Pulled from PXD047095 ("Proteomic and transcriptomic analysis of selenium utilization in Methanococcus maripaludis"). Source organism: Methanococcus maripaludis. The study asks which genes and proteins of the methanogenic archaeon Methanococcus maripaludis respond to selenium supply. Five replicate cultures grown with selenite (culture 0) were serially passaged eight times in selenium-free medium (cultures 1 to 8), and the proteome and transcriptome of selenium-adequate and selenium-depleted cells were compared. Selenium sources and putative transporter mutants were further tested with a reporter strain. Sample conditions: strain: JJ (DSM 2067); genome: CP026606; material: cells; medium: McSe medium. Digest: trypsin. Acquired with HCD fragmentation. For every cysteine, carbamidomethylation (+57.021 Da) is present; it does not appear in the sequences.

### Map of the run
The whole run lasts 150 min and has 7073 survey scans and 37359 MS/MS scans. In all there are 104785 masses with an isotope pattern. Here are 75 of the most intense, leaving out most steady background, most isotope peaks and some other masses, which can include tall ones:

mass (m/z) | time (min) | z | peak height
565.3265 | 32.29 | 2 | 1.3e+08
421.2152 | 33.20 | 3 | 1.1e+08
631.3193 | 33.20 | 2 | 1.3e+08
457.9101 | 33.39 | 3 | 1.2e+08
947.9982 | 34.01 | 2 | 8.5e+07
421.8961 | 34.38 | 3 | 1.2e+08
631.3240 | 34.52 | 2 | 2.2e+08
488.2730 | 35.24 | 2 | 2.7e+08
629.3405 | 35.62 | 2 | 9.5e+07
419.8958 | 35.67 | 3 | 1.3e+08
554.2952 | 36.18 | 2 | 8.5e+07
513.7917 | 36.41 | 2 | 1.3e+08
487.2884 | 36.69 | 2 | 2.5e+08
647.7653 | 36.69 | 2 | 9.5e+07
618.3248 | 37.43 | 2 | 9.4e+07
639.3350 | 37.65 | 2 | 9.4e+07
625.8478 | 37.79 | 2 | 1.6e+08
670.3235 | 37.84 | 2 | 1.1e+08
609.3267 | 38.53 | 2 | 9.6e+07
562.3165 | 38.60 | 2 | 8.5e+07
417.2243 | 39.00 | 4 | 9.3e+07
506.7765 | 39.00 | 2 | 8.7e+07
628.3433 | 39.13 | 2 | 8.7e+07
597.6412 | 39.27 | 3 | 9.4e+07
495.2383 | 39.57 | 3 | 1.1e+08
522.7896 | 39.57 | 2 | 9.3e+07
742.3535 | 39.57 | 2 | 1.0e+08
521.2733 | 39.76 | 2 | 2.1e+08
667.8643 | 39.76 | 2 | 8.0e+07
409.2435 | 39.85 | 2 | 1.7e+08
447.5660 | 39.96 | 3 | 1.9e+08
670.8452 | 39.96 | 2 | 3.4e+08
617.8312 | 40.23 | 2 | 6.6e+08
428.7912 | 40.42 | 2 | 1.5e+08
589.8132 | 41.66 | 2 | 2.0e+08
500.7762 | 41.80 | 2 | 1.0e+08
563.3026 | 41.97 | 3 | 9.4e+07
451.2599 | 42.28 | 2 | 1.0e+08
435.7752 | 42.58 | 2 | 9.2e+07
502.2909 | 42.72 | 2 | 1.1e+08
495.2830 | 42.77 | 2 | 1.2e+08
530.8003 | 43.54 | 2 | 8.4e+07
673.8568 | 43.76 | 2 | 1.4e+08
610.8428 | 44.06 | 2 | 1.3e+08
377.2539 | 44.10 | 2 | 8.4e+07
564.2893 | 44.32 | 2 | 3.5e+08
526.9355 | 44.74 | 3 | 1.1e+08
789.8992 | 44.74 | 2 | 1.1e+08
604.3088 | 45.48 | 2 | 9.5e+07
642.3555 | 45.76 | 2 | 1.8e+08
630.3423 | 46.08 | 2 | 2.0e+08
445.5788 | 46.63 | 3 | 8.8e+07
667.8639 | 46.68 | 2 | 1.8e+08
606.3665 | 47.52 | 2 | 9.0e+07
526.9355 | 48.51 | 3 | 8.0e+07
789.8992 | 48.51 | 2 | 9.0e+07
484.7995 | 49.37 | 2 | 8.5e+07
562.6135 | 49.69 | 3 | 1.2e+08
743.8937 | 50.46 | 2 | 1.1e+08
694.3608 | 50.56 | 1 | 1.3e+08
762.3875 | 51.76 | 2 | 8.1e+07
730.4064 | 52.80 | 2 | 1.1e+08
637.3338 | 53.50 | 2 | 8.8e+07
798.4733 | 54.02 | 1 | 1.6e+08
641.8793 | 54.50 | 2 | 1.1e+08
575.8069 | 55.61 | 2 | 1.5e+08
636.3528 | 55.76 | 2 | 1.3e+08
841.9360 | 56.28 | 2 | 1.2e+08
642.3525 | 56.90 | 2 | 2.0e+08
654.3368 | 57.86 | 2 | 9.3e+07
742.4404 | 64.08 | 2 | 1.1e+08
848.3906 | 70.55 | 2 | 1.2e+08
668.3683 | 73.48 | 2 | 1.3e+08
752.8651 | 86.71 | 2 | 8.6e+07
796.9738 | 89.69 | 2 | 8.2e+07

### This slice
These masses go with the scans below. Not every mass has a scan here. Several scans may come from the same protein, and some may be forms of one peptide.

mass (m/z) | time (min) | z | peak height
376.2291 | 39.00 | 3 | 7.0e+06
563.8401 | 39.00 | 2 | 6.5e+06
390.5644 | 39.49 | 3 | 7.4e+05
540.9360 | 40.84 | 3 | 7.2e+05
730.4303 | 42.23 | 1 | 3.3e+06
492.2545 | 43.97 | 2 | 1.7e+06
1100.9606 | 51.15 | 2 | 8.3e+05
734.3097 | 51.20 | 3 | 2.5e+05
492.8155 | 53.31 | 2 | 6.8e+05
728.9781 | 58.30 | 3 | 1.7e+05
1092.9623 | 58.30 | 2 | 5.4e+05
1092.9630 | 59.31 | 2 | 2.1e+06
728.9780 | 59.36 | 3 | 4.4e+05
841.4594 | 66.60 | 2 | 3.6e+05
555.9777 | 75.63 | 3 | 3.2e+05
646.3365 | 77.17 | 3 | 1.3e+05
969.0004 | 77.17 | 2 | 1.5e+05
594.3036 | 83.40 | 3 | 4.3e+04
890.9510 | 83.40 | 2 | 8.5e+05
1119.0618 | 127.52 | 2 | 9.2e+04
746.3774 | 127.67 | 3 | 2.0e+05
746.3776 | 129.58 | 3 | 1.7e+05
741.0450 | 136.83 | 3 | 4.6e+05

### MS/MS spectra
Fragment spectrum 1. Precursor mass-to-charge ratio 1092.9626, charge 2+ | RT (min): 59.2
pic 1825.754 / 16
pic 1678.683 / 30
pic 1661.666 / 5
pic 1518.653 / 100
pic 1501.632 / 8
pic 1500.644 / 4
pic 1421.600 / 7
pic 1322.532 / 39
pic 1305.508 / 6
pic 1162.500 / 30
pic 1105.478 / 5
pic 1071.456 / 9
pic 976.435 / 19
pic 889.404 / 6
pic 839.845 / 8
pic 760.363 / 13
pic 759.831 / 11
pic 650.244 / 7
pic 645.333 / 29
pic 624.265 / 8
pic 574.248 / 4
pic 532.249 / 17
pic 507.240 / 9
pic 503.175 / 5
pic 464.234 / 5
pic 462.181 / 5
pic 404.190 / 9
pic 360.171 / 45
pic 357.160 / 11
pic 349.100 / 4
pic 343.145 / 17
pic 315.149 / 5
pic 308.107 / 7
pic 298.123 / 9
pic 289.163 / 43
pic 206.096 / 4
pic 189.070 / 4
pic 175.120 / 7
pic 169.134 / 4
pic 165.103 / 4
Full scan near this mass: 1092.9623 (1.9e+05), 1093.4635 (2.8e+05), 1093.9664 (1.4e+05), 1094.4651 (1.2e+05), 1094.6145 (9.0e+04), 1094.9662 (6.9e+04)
Peptide: GMK[+43.0058]FCPVCGESEDIQDNR, good, 90%
From: DNA-directed RNA polymerase subunit beta (rpoB_1, A0A2L1CBX1)
Assigned peaks:
- y1, 175.120
- y2, 289.163
- y3, 404.190
- y4, 532.249
- y5, 645.333
- y6, 760.363
- y7, 889.404
- y8, 976.435
- y9, 1105.478
- y10, 1162.500
- y11, 1322.532
- y12, 1421.600
- y13, 1518.653
- y13++, 759.831
- y14, 1678.683
- y14++, 839.845
- y15, 1825.754
- b2, 189.070
- b3, 360.171
- b4, 507.240
- y11-NH3, 1305.508
- y13-H2O, 1500.644
- y13-NH3, 1501.632
- y14-NH3, 1661.666
- b3-NH3, 343.145
- b5-NH3, 650.244
- internal FC, 308.107
- internal CPV, 357.160

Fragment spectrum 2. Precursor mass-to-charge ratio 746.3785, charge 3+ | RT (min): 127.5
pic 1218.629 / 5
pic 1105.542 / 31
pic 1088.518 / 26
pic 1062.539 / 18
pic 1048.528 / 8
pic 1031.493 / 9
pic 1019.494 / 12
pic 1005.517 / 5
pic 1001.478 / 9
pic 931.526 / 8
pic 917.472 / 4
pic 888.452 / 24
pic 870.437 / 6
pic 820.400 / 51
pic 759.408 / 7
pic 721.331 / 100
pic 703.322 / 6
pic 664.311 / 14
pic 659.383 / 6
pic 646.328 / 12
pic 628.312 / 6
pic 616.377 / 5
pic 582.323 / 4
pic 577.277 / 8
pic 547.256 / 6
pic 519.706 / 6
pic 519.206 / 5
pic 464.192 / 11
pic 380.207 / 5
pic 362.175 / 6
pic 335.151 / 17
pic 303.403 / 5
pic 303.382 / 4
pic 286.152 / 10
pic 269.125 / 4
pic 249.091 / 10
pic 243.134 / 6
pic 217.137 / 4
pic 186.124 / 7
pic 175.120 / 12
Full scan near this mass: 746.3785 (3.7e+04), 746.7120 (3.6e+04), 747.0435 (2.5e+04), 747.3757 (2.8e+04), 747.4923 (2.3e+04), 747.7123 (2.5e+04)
Peptide: M[+15.9949]TIGQVLEMIGGK[+43.0058]VGSLECR, good, 90%
From: DNA-directed RNA polymerase subunit beta (rpoB_1, A0A2L1CBX1)
Assigned peaks:
- y1, 175.120
- y2, 335.151
- y3, 464.192
- y4, 577.277
- y5, 664.311
- y6, 721.331
- y7, 820.400
- y9, 1048.528
- y10, 1105.542
- y11, 1218.629
- b2, 249.091
- b3, 362.175
- b5, 547.256
- b6, 646.328
- b7, 759.408
- b8, 888.452
- b9, 1019.494
- y6-H2O, 703.322
- y9-NH3, 1031.493
- y10-NH3, 1088.518
- b6-CH4SO, 582.323
- b6-H2O, 628.312
- b8-H2O, 870.437
- b9-H2O, 1001.478
- internal LE, 243.134
- internal GGK[+43.0058], 286.152

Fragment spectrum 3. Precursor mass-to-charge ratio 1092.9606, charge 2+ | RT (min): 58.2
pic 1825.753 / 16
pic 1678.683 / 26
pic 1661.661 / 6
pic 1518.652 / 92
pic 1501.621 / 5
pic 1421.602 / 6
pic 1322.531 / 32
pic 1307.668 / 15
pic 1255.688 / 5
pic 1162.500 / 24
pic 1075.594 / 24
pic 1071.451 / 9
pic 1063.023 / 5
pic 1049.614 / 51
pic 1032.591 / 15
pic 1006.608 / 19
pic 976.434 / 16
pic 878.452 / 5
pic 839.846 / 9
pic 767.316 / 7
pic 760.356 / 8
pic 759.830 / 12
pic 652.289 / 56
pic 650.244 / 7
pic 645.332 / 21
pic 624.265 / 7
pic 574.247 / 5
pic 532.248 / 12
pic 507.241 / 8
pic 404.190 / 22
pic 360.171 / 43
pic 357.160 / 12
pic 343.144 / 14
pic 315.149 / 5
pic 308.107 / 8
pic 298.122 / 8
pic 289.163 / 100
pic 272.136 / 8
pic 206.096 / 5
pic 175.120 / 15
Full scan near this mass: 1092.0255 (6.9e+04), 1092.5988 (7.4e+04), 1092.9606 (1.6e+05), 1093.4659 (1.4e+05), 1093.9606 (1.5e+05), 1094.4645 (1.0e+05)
The same precursor as scan 1. Recurring here: scan 1's y10, y11, y12, y13, y13++, y14, y14++ and y15.
Peptide: GMK[+43.0058]FCPVCGESEDIQDNR, good, 85%; else [+43.0058]-GMKFCPVCGESEDIQDNR, speculative, 5%
The fragments leave the site open.
From: DNA-directed RNA polymerase subunit beta (rpoB_1, A0A2L1CBX1)
Assigned peaks for the first candidate:
- y1, 175.120
- y2, 289.163
- y3, 404.190
- y4, 532.248
- y5, 645.332
- y6, 760.356
- y8, 976.434
- y10, 1162.500
- y11, 1322.531
- y12, 1421.602
- y13, 1518.652
- y13++, 759.830
- y14, 1678.683
- y14++, 839.846
- y15, 1825.753
- b3, 360.171
- b4, 507.241
- y2-NH3, 272.136
- y13-NH3, 1501.621
- y14-NH3, 1661.661
- b3-NH3, 343.144
- b5-NH3, 650.244
- internal FC, 308.107
- internal CPV, 357.160

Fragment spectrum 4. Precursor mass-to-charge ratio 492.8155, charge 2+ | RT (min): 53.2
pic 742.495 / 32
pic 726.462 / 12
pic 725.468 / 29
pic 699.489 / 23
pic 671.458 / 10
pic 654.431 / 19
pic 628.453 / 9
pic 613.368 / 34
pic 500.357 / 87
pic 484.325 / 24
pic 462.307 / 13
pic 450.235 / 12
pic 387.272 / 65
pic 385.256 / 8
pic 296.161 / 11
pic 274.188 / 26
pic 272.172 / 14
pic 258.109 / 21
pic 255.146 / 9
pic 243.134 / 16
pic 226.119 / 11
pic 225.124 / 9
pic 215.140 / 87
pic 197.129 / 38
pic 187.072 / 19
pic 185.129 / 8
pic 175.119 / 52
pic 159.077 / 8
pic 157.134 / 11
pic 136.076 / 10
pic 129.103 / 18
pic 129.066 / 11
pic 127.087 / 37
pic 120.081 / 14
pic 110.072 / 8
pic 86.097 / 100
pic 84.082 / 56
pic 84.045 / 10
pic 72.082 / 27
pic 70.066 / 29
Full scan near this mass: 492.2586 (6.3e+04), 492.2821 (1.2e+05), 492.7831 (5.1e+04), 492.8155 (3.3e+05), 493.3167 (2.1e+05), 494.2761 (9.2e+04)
Peptide: EIAK[+43.0058]ILVR, tentative, 45%; else EIAK[+43.0058]IIVR, tentative, 45%
The sequence fits with Ile and with Leu.
From: Radical SAM superfamily enzyme with C-terminal helix-hairpin-helix motif (HNP85_000244, A0A8T4H3X4)
Assigned peaks for the first candidate:
- y1, 175.119
- y2, 274.188
- y3, 387.272
- y4, 500.357
- y5, 671.458
- y6, 742.495
- b2, 243.134
- y5-NH3, 654.431
- y6-NH3, 725.468
- b2-H2O, 225.124
- b3-H2O, 296.161
- a2, 215.140
- internal IA-CO, 157.134
- internal IA, 185.129
- imm V, 72.082
- imm E-H2O, 84.045
- imm L/I, 86.097

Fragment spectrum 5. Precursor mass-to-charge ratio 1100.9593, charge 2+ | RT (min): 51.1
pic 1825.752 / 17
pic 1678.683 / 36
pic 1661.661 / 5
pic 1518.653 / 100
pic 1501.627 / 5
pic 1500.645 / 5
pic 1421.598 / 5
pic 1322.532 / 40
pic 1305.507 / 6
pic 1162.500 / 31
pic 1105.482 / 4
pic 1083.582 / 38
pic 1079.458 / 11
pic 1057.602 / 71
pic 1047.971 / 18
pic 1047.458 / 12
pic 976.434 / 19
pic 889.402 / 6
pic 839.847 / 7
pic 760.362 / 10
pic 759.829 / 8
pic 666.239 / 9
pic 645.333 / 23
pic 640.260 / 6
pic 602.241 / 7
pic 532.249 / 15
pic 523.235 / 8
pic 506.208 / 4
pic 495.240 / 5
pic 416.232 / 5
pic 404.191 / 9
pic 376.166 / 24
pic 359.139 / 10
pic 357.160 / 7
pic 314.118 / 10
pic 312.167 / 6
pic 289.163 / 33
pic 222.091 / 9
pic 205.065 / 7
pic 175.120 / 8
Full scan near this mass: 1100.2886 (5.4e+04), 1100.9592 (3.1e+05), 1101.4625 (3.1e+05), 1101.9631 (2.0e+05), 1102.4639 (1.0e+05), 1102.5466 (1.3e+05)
Compared with scan 1, this peptide measures about 15.99 Da heavier. Shared peaks include scan 1's y10, y11, y12, y13, y13++, y14, y14++ and y15. Shifted by that mass: that scan's b2 to 205.065, b3 to 376.166, b4 to 523.235.
Peptide: GM[+15.9949]K[+43.0058]FCPVCGESEDIQDNR, good, 90%
From: DNA-directed RNA polymerase subunit beta (rpoB_1, A0A2L1CBX1)
Assigned peaks:
- y1, 175.120
- y2, 289.163
- y3, 404.191
- y4, 532.249
- y5, 645.333
- y6, 760.362
- y7, 889.402
- y8, 976.434
- y9, 1105.482
- y10, 1162.500
- y11, 1322.532
- y12, 1421.598
- y13, 1518.653
- y13++, 759.829
- y14, 1678.683
- y14++, 839.847
- y15, 1825.752
- b2, 205.065
- b3, 376.166
- b4, 523.235
- y11-NH3, 1305.507
- y13-H2O, 1500.645
- y13-NH3, 1501.627
- y14-NH3, 1661.661
- b3-CH4SO, 312.167
- b3-NH3, 359.139
- b4-NH3, 506.208
- b5-NH3, 666.239
- a4, 495.240
- internal CPV, 357.160

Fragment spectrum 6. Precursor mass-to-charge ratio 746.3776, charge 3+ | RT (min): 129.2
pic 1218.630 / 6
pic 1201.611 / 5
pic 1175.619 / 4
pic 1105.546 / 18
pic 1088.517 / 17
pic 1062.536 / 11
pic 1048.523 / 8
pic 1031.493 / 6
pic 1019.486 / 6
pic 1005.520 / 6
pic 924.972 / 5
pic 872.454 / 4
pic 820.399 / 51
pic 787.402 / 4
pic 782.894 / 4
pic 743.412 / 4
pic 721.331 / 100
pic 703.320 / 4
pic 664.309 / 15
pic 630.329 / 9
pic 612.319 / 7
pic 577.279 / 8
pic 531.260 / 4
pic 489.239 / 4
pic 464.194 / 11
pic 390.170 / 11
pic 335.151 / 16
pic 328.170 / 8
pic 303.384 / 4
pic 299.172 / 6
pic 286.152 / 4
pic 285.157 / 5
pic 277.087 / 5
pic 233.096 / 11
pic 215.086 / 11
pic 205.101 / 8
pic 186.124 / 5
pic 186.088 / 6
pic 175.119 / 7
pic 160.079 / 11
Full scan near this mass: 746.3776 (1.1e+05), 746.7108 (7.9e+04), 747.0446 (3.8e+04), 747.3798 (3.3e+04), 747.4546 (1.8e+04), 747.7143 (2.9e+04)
Same precursor as scan 2, but 2 min later. A modification may sit on another residue here, which would move the fragments between the two sites. Recurring here: that scan's y3, y4, y5, y6, y7, y9, y10 and y11.
Peptide: MTIGQVLEM[+15.9949]IGGK[+43.0058]VGSLECR, good, 90%
From: DNA-directed RNA polymerase subunit beta (rpoB_1, A0A2L1CBX1)
Assigned peaks:
- y1, 175.119
- y2, 335.151
- y3, 464.194
- y4, 577.279
- y5, 664.309
- y6, 721.331
- y7, 820.399
- y9, 1048.523
- y10, 1105.546
- y11, 1218.630
- b2, 233.096
- b5, 531.260
- b6, 630.329
- b7, 743.412
- b8, 872.454
- b9, 1019.486
- b15++, 787.402
- y6-H2O, 703.320
- y9-NH3, 1031.493
- y10-NH3, 1088.517
- y11-NH3, 1201.611
- b2-H2O, 215.086
- b3-H2O, 328.170
- b6-H2O, 612.319
- a2, 205.101
- internal GQ, 186.088
- internal EM[+15.9949], 277.087
- internal GQV, 285.157
- internal GGK[+43.0058], 286.152
- internal IGQ, 299.172
- internal LEM[+15.9949], 390.170
- internal VLEM[+15.9949], 489.239

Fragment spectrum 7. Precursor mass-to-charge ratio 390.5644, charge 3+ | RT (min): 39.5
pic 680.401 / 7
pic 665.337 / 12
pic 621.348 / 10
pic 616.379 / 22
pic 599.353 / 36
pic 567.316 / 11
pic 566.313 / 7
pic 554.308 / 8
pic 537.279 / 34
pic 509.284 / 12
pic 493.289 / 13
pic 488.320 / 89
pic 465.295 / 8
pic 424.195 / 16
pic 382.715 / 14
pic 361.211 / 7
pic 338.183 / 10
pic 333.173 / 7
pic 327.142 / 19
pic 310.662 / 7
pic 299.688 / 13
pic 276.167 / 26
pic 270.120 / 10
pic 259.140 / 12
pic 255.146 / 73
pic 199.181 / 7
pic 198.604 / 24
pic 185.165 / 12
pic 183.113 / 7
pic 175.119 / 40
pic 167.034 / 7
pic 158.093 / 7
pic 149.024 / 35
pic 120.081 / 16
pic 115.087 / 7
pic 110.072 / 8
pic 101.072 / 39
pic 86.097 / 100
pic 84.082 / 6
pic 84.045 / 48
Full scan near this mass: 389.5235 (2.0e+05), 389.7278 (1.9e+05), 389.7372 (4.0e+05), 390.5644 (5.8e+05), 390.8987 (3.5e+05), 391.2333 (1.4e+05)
Peptide: [+43.0058]-SRGPIQVLTR, tentative, 40%
From: DNA-directed RNA polymerase subunit beta (rpoB_1, A0A2L1CBX1), if the peptide is right
Assigned peaks:
- y1, 175.119
- y2, 276.167
- y4, 488.320
- y5, 616.379
- b5, 554.308
- y1-NH3, 158.093
- y2-NH3, 259.140
- y5-NH3, 599.353
- y5-H2O++, 299.688
- b2-NH3, 270.120
- b3-NH3, 327.142
- b4-NH3, 424.195
- b5-NH3, 537.279
- b6-NH3, 665.337
- b6-NH3++, 333.173
- imm Q-NH3, 84.045
- imm L/I, 86.097
- imm Q, 101.072

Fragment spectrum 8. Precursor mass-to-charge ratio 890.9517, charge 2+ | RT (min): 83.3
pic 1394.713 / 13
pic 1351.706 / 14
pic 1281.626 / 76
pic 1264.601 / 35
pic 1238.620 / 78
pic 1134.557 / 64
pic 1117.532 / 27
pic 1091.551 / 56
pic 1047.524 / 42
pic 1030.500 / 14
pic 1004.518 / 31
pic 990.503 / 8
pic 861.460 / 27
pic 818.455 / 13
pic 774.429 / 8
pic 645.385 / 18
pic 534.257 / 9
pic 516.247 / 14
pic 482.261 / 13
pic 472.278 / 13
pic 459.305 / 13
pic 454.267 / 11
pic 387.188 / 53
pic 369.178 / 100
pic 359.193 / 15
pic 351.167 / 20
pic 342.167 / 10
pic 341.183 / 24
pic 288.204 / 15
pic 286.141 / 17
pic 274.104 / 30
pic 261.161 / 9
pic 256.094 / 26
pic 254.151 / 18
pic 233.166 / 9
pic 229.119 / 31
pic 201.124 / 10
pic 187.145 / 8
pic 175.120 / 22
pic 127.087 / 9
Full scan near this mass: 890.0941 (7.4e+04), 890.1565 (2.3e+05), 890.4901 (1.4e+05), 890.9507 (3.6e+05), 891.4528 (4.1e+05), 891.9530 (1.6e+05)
Peptide: IDGTIFSGESEWK[+43.0058]LR, good, 90%
From: DNA-directed RNA polymerase subunit beta (rpoB_1, A0A2L1CBX1)
Assigned peaks:
- y1, 175.120
- y2, 288.204
- y3, 459.305
- y4, 645.385
- y5, 774.429
- y6, 861.460
- y7, 990.503
- y8, 1047.524
- y9, 1134.557
- y10, 1281.626
- y11, 1394.713
- b2, 229.119
- b3, 286.141
- b4, 387.188
- y8-NH3, 1030.500
- y9-NH3, 1117.532
- y10-NH3, 1264.601
- b4-H2O, 369.178
- b5-H2O, 482.261
- a2, 201.124
- a4, 359.193
- internal IF-CO, 233.166
- internal DGT-H2O, 256.094
- internal IF, 261.161
- internal DGT, 274.104

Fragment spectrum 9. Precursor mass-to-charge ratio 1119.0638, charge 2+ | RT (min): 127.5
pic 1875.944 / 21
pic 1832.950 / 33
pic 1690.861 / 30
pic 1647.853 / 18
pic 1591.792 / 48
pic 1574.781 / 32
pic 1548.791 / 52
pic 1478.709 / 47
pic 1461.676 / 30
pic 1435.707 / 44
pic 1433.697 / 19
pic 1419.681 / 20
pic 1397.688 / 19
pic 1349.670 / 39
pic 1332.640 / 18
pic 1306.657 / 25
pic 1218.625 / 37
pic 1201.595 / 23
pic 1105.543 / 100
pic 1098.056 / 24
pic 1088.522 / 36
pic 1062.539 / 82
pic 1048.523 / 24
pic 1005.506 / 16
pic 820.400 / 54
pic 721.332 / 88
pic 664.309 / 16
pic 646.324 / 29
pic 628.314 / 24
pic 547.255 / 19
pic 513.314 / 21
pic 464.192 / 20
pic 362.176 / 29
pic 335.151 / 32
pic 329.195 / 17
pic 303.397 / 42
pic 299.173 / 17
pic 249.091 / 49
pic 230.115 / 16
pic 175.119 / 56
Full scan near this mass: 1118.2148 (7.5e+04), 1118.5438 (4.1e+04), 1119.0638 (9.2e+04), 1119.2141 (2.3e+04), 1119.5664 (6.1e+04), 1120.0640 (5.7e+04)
Same neutral mass as scan 2, at another charge and at about the same time. Recurring here: scan 2's y2, y3, y5, y6, y7, y9, y10 and y11.
Peptide: M[+15.9949]TIGQVLEMIGGK[+43.0058]VGSLECR, good, 90%
From: DNA-directed RNA polymerase subunit beta (rpoB_1, A0A2L1CBX1)
Assigned peaks:
- y1, 175.119
- y2, 335.151
- y3, 464.192
- y5, 664.309
- y6, 721.332
- y7, 820.400
- y9, 1048.523
- y10, 1105.543
- y11, 1218.625
- y12, 1349.670
- y13, 1478.709
- y14, 1591.792
- y15, 1690.861
- y17, 1875.944
- b2, 249.091
- b3, 362.176
- b5, 547.255
- b6, 646.324
- y10-NH3, 1088.522
- y11-NH3, 1201.595
- y12-NH3, 1332.640
- y13-NH3, 1461.676
- y14-NH3, 1574.781
- b6-H2O, 628.314
- internal IGQ, 299.173

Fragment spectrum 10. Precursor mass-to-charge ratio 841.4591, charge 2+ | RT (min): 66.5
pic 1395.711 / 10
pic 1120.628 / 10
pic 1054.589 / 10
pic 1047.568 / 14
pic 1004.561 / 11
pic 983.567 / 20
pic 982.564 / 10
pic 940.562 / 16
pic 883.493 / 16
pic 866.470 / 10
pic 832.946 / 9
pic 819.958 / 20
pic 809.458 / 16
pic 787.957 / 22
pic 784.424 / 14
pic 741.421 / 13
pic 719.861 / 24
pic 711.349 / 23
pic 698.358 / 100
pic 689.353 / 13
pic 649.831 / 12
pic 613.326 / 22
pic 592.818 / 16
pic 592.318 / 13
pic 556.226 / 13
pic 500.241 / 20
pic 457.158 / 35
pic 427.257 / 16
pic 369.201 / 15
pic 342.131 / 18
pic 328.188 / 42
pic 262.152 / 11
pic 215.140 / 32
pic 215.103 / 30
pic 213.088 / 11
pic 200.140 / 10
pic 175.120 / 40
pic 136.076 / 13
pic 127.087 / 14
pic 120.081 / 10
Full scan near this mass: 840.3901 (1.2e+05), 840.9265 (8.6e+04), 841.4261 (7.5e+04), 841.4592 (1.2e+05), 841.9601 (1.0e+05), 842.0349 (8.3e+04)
Peptide: DVLVAHGAAM[+15.9949]LLK[+43.0058]ER, speculative, 35%
From: DNA-directed RNA polymerase subunit beta (rpoB_1, A0A2L1CBX1), if the peptide is right
Assigned peaks:
- y1, 175.120
- y9, 1047.568
- y10++, 592.818
- b2, 215.103
- b3, 328.188
- b4, 427.257
- y9-CH4SO, 983.567
- y10-CH4SO, 1120.628
- precursor-CH4SO++, 809.458
- precursor-NH3++, 832.946

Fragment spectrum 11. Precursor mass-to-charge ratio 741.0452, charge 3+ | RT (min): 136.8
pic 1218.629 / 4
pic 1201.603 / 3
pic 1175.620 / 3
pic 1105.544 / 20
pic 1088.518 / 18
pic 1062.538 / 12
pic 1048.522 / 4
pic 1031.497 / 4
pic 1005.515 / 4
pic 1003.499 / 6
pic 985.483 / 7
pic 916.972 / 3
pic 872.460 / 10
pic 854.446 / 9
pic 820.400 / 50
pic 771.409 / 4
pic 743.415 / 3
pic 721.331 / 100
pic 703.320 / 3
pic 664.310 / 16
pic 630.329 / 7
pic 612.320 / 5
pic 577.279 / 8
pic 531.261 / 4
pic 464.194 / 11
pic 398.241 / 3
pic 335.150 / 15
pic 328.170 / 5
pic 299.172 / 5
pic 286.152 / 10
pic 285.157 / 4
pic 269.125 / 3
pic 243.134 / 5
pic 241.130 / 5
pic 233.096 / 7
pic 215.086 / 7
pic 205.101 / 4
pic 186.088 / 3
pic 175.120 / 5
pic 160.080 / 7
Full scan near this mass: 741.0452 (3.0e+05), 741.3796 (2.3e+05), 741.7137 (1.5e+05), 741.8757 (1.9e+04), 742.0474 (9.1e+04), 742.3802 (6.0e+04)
Against scan 6, the neutral mass is about 16.00 Da lighter. The peaks in common include scan 6's y3, y4, y5, y6, y7, y9, y10 and y11. Shifted by that mass: that scan's b9 to 1003.499.
Peptide: MTIGQVLEMIGGK[+43.0058]VGSLECR, good, 90%
From: DNA-directed RNA polymerase subunit beta (rpoB_1, A0A2L1CBX1)
Assigned peaks:
- y1, 175.120
- y2, 335.150
- y3, 464.194
- y4, 577.279
- y5, 664.310
- y6, 721.331
- y7, 820.400
- y9, 1048.522
- y10, 1105.544
- y11, 1218.629
- b2, 233.096
- b5, 531.261
- b6, 630.329
- b7, 743.415
- b8, 872.460
- b9, 1003.499
- y6-H2O, 703.320
- y9-NH3, 1031.497
- y10-NH3, 1088.518
- y11-NH3, 1201.603
- b2-H2O, 215.086
- b3-H2O, 328.170
- b6-H2O, 612.320
- b8-H2O, 854.446
- b9-H2O, 985.483
- a2, 205.101
- internal GQ, 186.088
- internal LE, 243.134
- internal GQV, 285.157
- internal GGK[+43.0058], 286.152
- internal IGQ, 299.172
- internal IGQV, 398.241

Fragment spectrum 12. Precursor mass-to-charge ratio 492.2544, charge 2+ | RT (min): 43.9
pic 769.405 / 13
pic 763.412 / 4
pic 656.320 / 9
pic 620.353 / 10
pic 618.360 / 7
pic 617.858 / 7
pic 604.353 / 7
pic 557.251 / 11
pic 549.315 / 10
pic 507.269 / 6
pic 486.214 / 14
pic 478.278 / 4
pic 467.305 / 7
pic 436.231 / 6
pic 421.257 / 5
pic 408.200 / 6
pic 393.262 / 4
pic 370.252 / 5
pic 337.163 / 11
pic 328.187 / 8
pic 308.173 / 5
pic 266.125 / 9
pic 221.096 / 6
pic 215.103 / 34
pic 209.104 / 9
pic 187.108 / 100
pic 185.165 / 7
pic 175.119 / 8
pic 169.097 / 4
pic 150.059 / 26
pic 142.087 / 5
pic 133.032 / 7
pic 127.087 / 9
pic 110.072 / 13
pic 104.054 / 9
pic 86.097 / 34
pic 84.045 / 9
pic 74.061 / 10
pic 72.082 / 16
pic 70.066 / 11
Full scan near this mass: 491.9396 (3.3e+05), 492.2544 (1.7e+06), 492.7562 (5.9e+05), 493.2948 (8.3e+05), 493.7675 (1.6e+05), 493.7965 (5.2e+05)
Peptide: DVLVAHGAAM, firm, 99%
From: DNA-directed RNA polymerase subunit beta (rpoB_1, A0A2L1CBX1)
Assigned peaks:
- y1, 150.059
- y2, 221.096
- y5, 486.214
- y6, 557.251
- y7, 656.320
- y8, 769.405
- b2, 215.103
- b3, 328.187
- b8, 763.412
- a2, 187.108
- internal AH, 209.104
- internal AHG, 266.125
- internal VAH, 308.173
- internal AHGA, 337.163
- internal LVAH, 421.257
- imm V, 72.082
- imm L/I, 86.097
- imm M, 104.054
- imm H, 110.072

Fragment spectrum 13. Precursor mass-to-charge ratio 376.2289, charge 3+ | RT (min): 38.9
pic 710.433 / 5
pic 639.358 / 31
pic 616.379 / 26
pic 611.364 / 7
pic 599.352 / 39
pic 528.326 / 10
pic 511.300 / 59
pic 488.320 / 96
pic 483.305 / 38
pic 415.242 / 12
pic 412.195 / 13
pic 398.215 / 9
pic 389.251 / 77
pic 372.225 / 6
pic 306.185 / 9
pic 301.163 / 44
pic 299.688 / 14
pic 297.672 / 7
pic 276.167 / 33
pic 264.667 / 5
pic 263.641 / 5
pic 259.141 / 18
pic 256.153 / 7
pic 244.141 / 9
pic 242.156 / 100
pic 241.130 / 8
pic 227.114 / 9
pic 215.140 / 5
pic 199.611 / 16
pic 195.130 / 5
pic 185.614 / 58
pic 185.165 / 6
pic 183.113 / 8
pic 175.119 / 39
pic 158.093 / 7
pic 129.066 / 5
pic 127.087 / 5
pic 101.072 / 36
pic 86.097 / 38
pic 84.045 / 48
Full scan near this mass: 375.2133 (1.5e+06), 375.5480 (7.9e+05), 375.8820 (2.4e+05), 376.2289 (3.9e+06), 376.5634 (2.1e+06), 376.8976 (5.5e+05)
Peptide: SRGPIQVLTR, firm, 99%
From: DNA-directed RNA polymerase subunit beta (rpoB_1, A0A2L1CBX1)
Assigned peaks:
- y1, 175.119
- y2, 276.167
- y3, 389.251
- y3++, 195.130
- y4, 488.320
- y5, 616.379
- b2, 244.141
- b3, 301.163
- b4, 398.215
- b4++, 199.611
- b5, 511.300
- b5++, 256.153
- b6, 639.358
- y1-NH3, 158.093
- y2-NH3, 259.141
- y3-NH3, 372.225
- y5-NH3, 599.352
- y5-H2O++, 299.688
- b2-NH3, 227.114
- a5, 483.305
- a6, 611.364
- internal LT, 215.140
- imm Q-NH3, 84.045
- imm L/I, 86.097
- imm Q, 101.072

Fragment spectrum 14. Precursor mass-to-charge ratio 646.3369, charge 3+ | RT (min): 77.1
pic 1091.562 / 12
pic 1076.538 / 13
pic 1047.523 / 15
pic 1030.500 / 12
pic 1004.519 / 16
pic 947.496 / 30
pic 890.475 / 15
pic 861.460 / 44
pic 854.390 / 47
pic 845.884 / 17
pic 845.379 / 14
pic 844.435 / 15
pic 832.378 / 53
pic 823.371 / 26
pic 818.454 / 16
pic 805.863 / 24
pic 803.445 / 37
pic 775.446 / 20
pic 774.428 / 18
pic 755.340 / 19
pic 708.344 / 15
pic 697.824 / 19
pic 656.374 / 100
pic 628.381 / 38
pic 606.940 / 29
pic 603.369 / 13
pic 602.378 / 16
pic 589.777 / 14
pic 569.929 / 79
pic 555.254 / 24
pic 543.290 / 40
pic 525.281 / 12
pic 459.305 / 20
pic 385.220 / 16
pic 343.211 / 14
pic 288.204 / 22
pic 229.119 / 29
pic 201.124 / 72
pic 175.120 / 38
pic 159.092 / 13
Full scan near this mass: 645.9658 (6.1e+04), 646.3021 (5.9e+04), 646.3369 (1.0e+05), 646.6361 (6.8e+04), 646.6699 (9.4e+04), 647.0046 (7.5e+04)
Against scan 8, this peptide measures about 156.10 Da heavier. Shared peaks include scan 8's y1, y2, y3, y5, y6 and y8. Moved by the same mass: scan 8's b2 to 385.220 (b3 here), b4 to 543.290 (b5 here).
Peptide: RIDGTIFSGESEWK[+43.0058]LR, good, 90%
From: DNA-directed RNA polymerase subunit beta (rpoB_1, A0A2L1CBX1)
Assigned peaks:
- y1, 175.120
- y2, 288.204
- y3, 459.305
- y5, 774.428
- y6, 861.460
- y8, 1047.523
- b3, 385.220
- b5, 543.290
- b6, 656.374
- b7, 803.445
- b8, 890.475
- b9, 947.496
- b10, 1076.538
- y6-NH3, 844.435
- y8-NH3, 1030.500
- b5-H2O, 525.281
- a6, 628.381
- a7, 775.446
- internal ID-CO, 201.124
- internal ID, 229.119
- imm W, 159.092

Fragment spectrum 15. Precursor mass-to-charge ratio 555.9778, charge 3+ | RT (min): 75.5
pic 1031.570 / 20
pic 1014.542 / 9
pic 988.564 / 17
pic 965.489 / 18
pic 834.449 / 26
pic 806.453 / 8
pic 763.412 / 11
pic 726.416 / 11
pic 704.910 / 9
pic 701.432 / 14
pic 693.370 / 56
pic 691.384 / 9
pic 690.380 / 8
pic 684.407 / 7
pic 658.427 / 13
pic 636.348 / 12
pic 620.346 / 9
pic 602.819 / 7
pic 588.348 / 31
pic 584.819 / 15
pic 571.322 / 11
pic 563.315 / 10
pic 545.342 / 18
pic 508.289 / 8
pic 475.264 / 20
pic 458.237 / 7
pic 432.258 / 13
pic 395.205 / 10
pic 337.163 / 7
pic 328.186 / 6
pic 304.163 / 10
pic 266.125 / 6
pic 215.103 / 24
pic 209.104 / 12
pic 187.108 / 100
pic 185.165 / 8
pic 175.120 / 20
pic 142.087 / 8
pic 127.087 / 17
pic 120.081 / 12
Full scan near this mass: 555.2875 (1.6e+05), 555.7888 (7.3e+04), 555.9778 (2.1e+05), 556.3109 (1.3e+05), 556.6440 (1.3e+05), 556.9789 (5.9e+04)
Compared with scan 12, this peptide measures about 682.42 Da heavier. Recurring here: that scan's b2, b3 and b8.
Peptide: DVLVAHGAAMLLK[+43.0058]ER, good, 90%
From: DNA-directed RNA polymerase subunit beta (rpoB_1, A0A2L1CBX1)
Assigned peaks:
- y1, 175.120
- y2, 304.163
- y3, 475.264
- y4, 588.348
- y5, 701.432
- y9, 1031.570
- y10++, 584.819
- y13++, 726.416
- b2, 215.103
- b3, 328.186
- b8, 763.412
- b9, 834.449
- b10, 965.489
- y3-NH3, 458.237
- y4-NH3, 571.322
- y5-NH3, 684.407
- y9-NH3, 1014.542
- a2, 187.108
- a9, 806.453
- internal AH, 209.104
- internal AHG, 266.125
- internal AHGA, 337.163

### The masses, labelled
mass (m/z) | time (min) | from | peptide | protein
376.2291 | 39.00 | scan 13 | SRGPIQVLTR | DNA-directed RNA polymerase subunit beta (A0A2L1CBX1)
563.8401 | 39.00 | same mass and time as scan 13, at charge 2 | SRGPIQVLTR | DNA-directed RNA polymerase subunit beta (A0A2L1CBX1)
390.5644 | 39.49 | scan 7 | [+43.0058]-SRGPIQVLTR (only a guess) | DNA-directed RNA polymerase subunit beta (A0A2L1CBX1), if the peptide is right
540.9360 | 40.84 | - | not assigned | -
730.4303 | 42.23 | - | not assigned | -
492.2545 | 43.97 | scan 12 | DVLVAHGAAM | DNA-directed RNA polymerase subunit beta (A0A2L1CBX1)
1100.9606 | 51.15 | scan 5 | GM[+15.9949]K[+43.0058]FCPVCGESEDIQDNR | DNA-directed RNA polymerase subunit beta (A0A2L1CBX1)
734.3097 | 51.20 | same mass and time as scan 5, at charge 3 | GM[+15.9949]K[+43.0058]FCPVCGESEDIQDNR | DNA-directed RNA polymerase subunit beta (A0A2L1CBX1)
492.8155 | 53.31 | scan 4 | EIAK[+43.0058]ILVR (I or L uncertain) | Radical SAM superfamily enzyme with C-terminal helix-hairpin-helix motif (A0A8T4H3X4)
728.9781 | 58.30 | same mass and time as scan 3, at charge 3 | GMK[+43.0058]FCPVCGESEDIQDNR (site uncertain) | DNA-directed RNA polymerase subunit beta (A0A2L1CBX1)
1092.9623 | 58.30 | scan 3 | GMK[+43.0058]FCPVCGESEDIQDNR (site uncertain) | DNA-directed RNA polymerase subunit beta (A0A2L1CBX1)
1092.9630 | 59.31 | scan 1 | GMK[+43.0058]FCPVCGESEDIQDNR | DNA-directed RNA polymerase subunit beta (A0A2L1CBX1)
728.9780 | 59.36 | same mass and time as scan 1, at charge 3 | GMK[+43.0058]FCPVCGESEDIQDNR | DNA-directed RNA polymerase subunit beta (A0A2L1CBX1)
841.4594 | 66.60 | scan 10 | DVLVAHGAAM[+15.9949]LLK[+43.0058]ER (only a guess) | DNA-directed RNA polymerase subunit beta (A0A2L1CBX1), if the peptide is right
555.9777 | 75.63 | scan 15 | DVLVAHGAAMLLK[+43.0058]ER | DNA-directed RNA polymerase subunit beta (A0A2L1CBX1)
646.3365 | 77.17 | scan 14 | RIDGTIFSGESEWK[+43.0058]LR | DNA-directed RNA polymerase subunit beta (A0A2L1CBX1)
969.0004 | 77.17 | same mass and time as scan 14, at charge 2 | RIDGTIFSGESEWK[+43.0058]LR | DNA-directed RNA polymerase subunit beta (A0A2L1CBX1)
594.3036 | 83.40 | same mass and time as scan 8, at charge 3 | IDGTIFSGESEWK[+43.0058]LR | DNA-directed RNA polymerase subunit beta (A0A2L1CBX1)
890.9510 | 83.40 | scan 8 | IDGTIFSGESEWK[+43.0058]LR | DNA-directed RNA polymerase subunit beta (A0A2L1CBX1)
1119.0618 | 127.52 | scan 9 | M[+15.9949]TIGQVLEMIGGK[+43.0058]VGSLECR | DNA-directed RNA polymerase subunit beta (A0A2L1CBX1)
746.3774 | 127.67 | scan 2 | M[+15.9949]TIGQVLEMIGGK[+43.0058]VGSLECR | DNA-directed RNA polymerase subunit beta (A0A2L1CBX1)
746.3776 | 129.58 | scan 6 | MTIGQVLEM[+15.9949]IGGK[+43.0058]VGSLECR | DNA-directed RNA polymerase subunit beta (A0A2L1CBX1)
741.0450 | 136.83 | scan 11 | MTIGQVLEMIGGK[+43.0058]VGSLECR | DNA-directed RNA polymerase subunit beta (A0A2L1CBX1)

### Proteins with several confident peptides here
- Scans 1, 2, 3, 5, 6, 8, 9, 11, 12, 13, 14 and 15: 7 peptides of DNA-directed RNA polymerase subunit beta (rpoB_1, A0A2L1CBX1). These scans cover residues 405-440, 491-500, 520-534 and 561-578 of its 611 residues. Scans 7 and 10 may belong here too.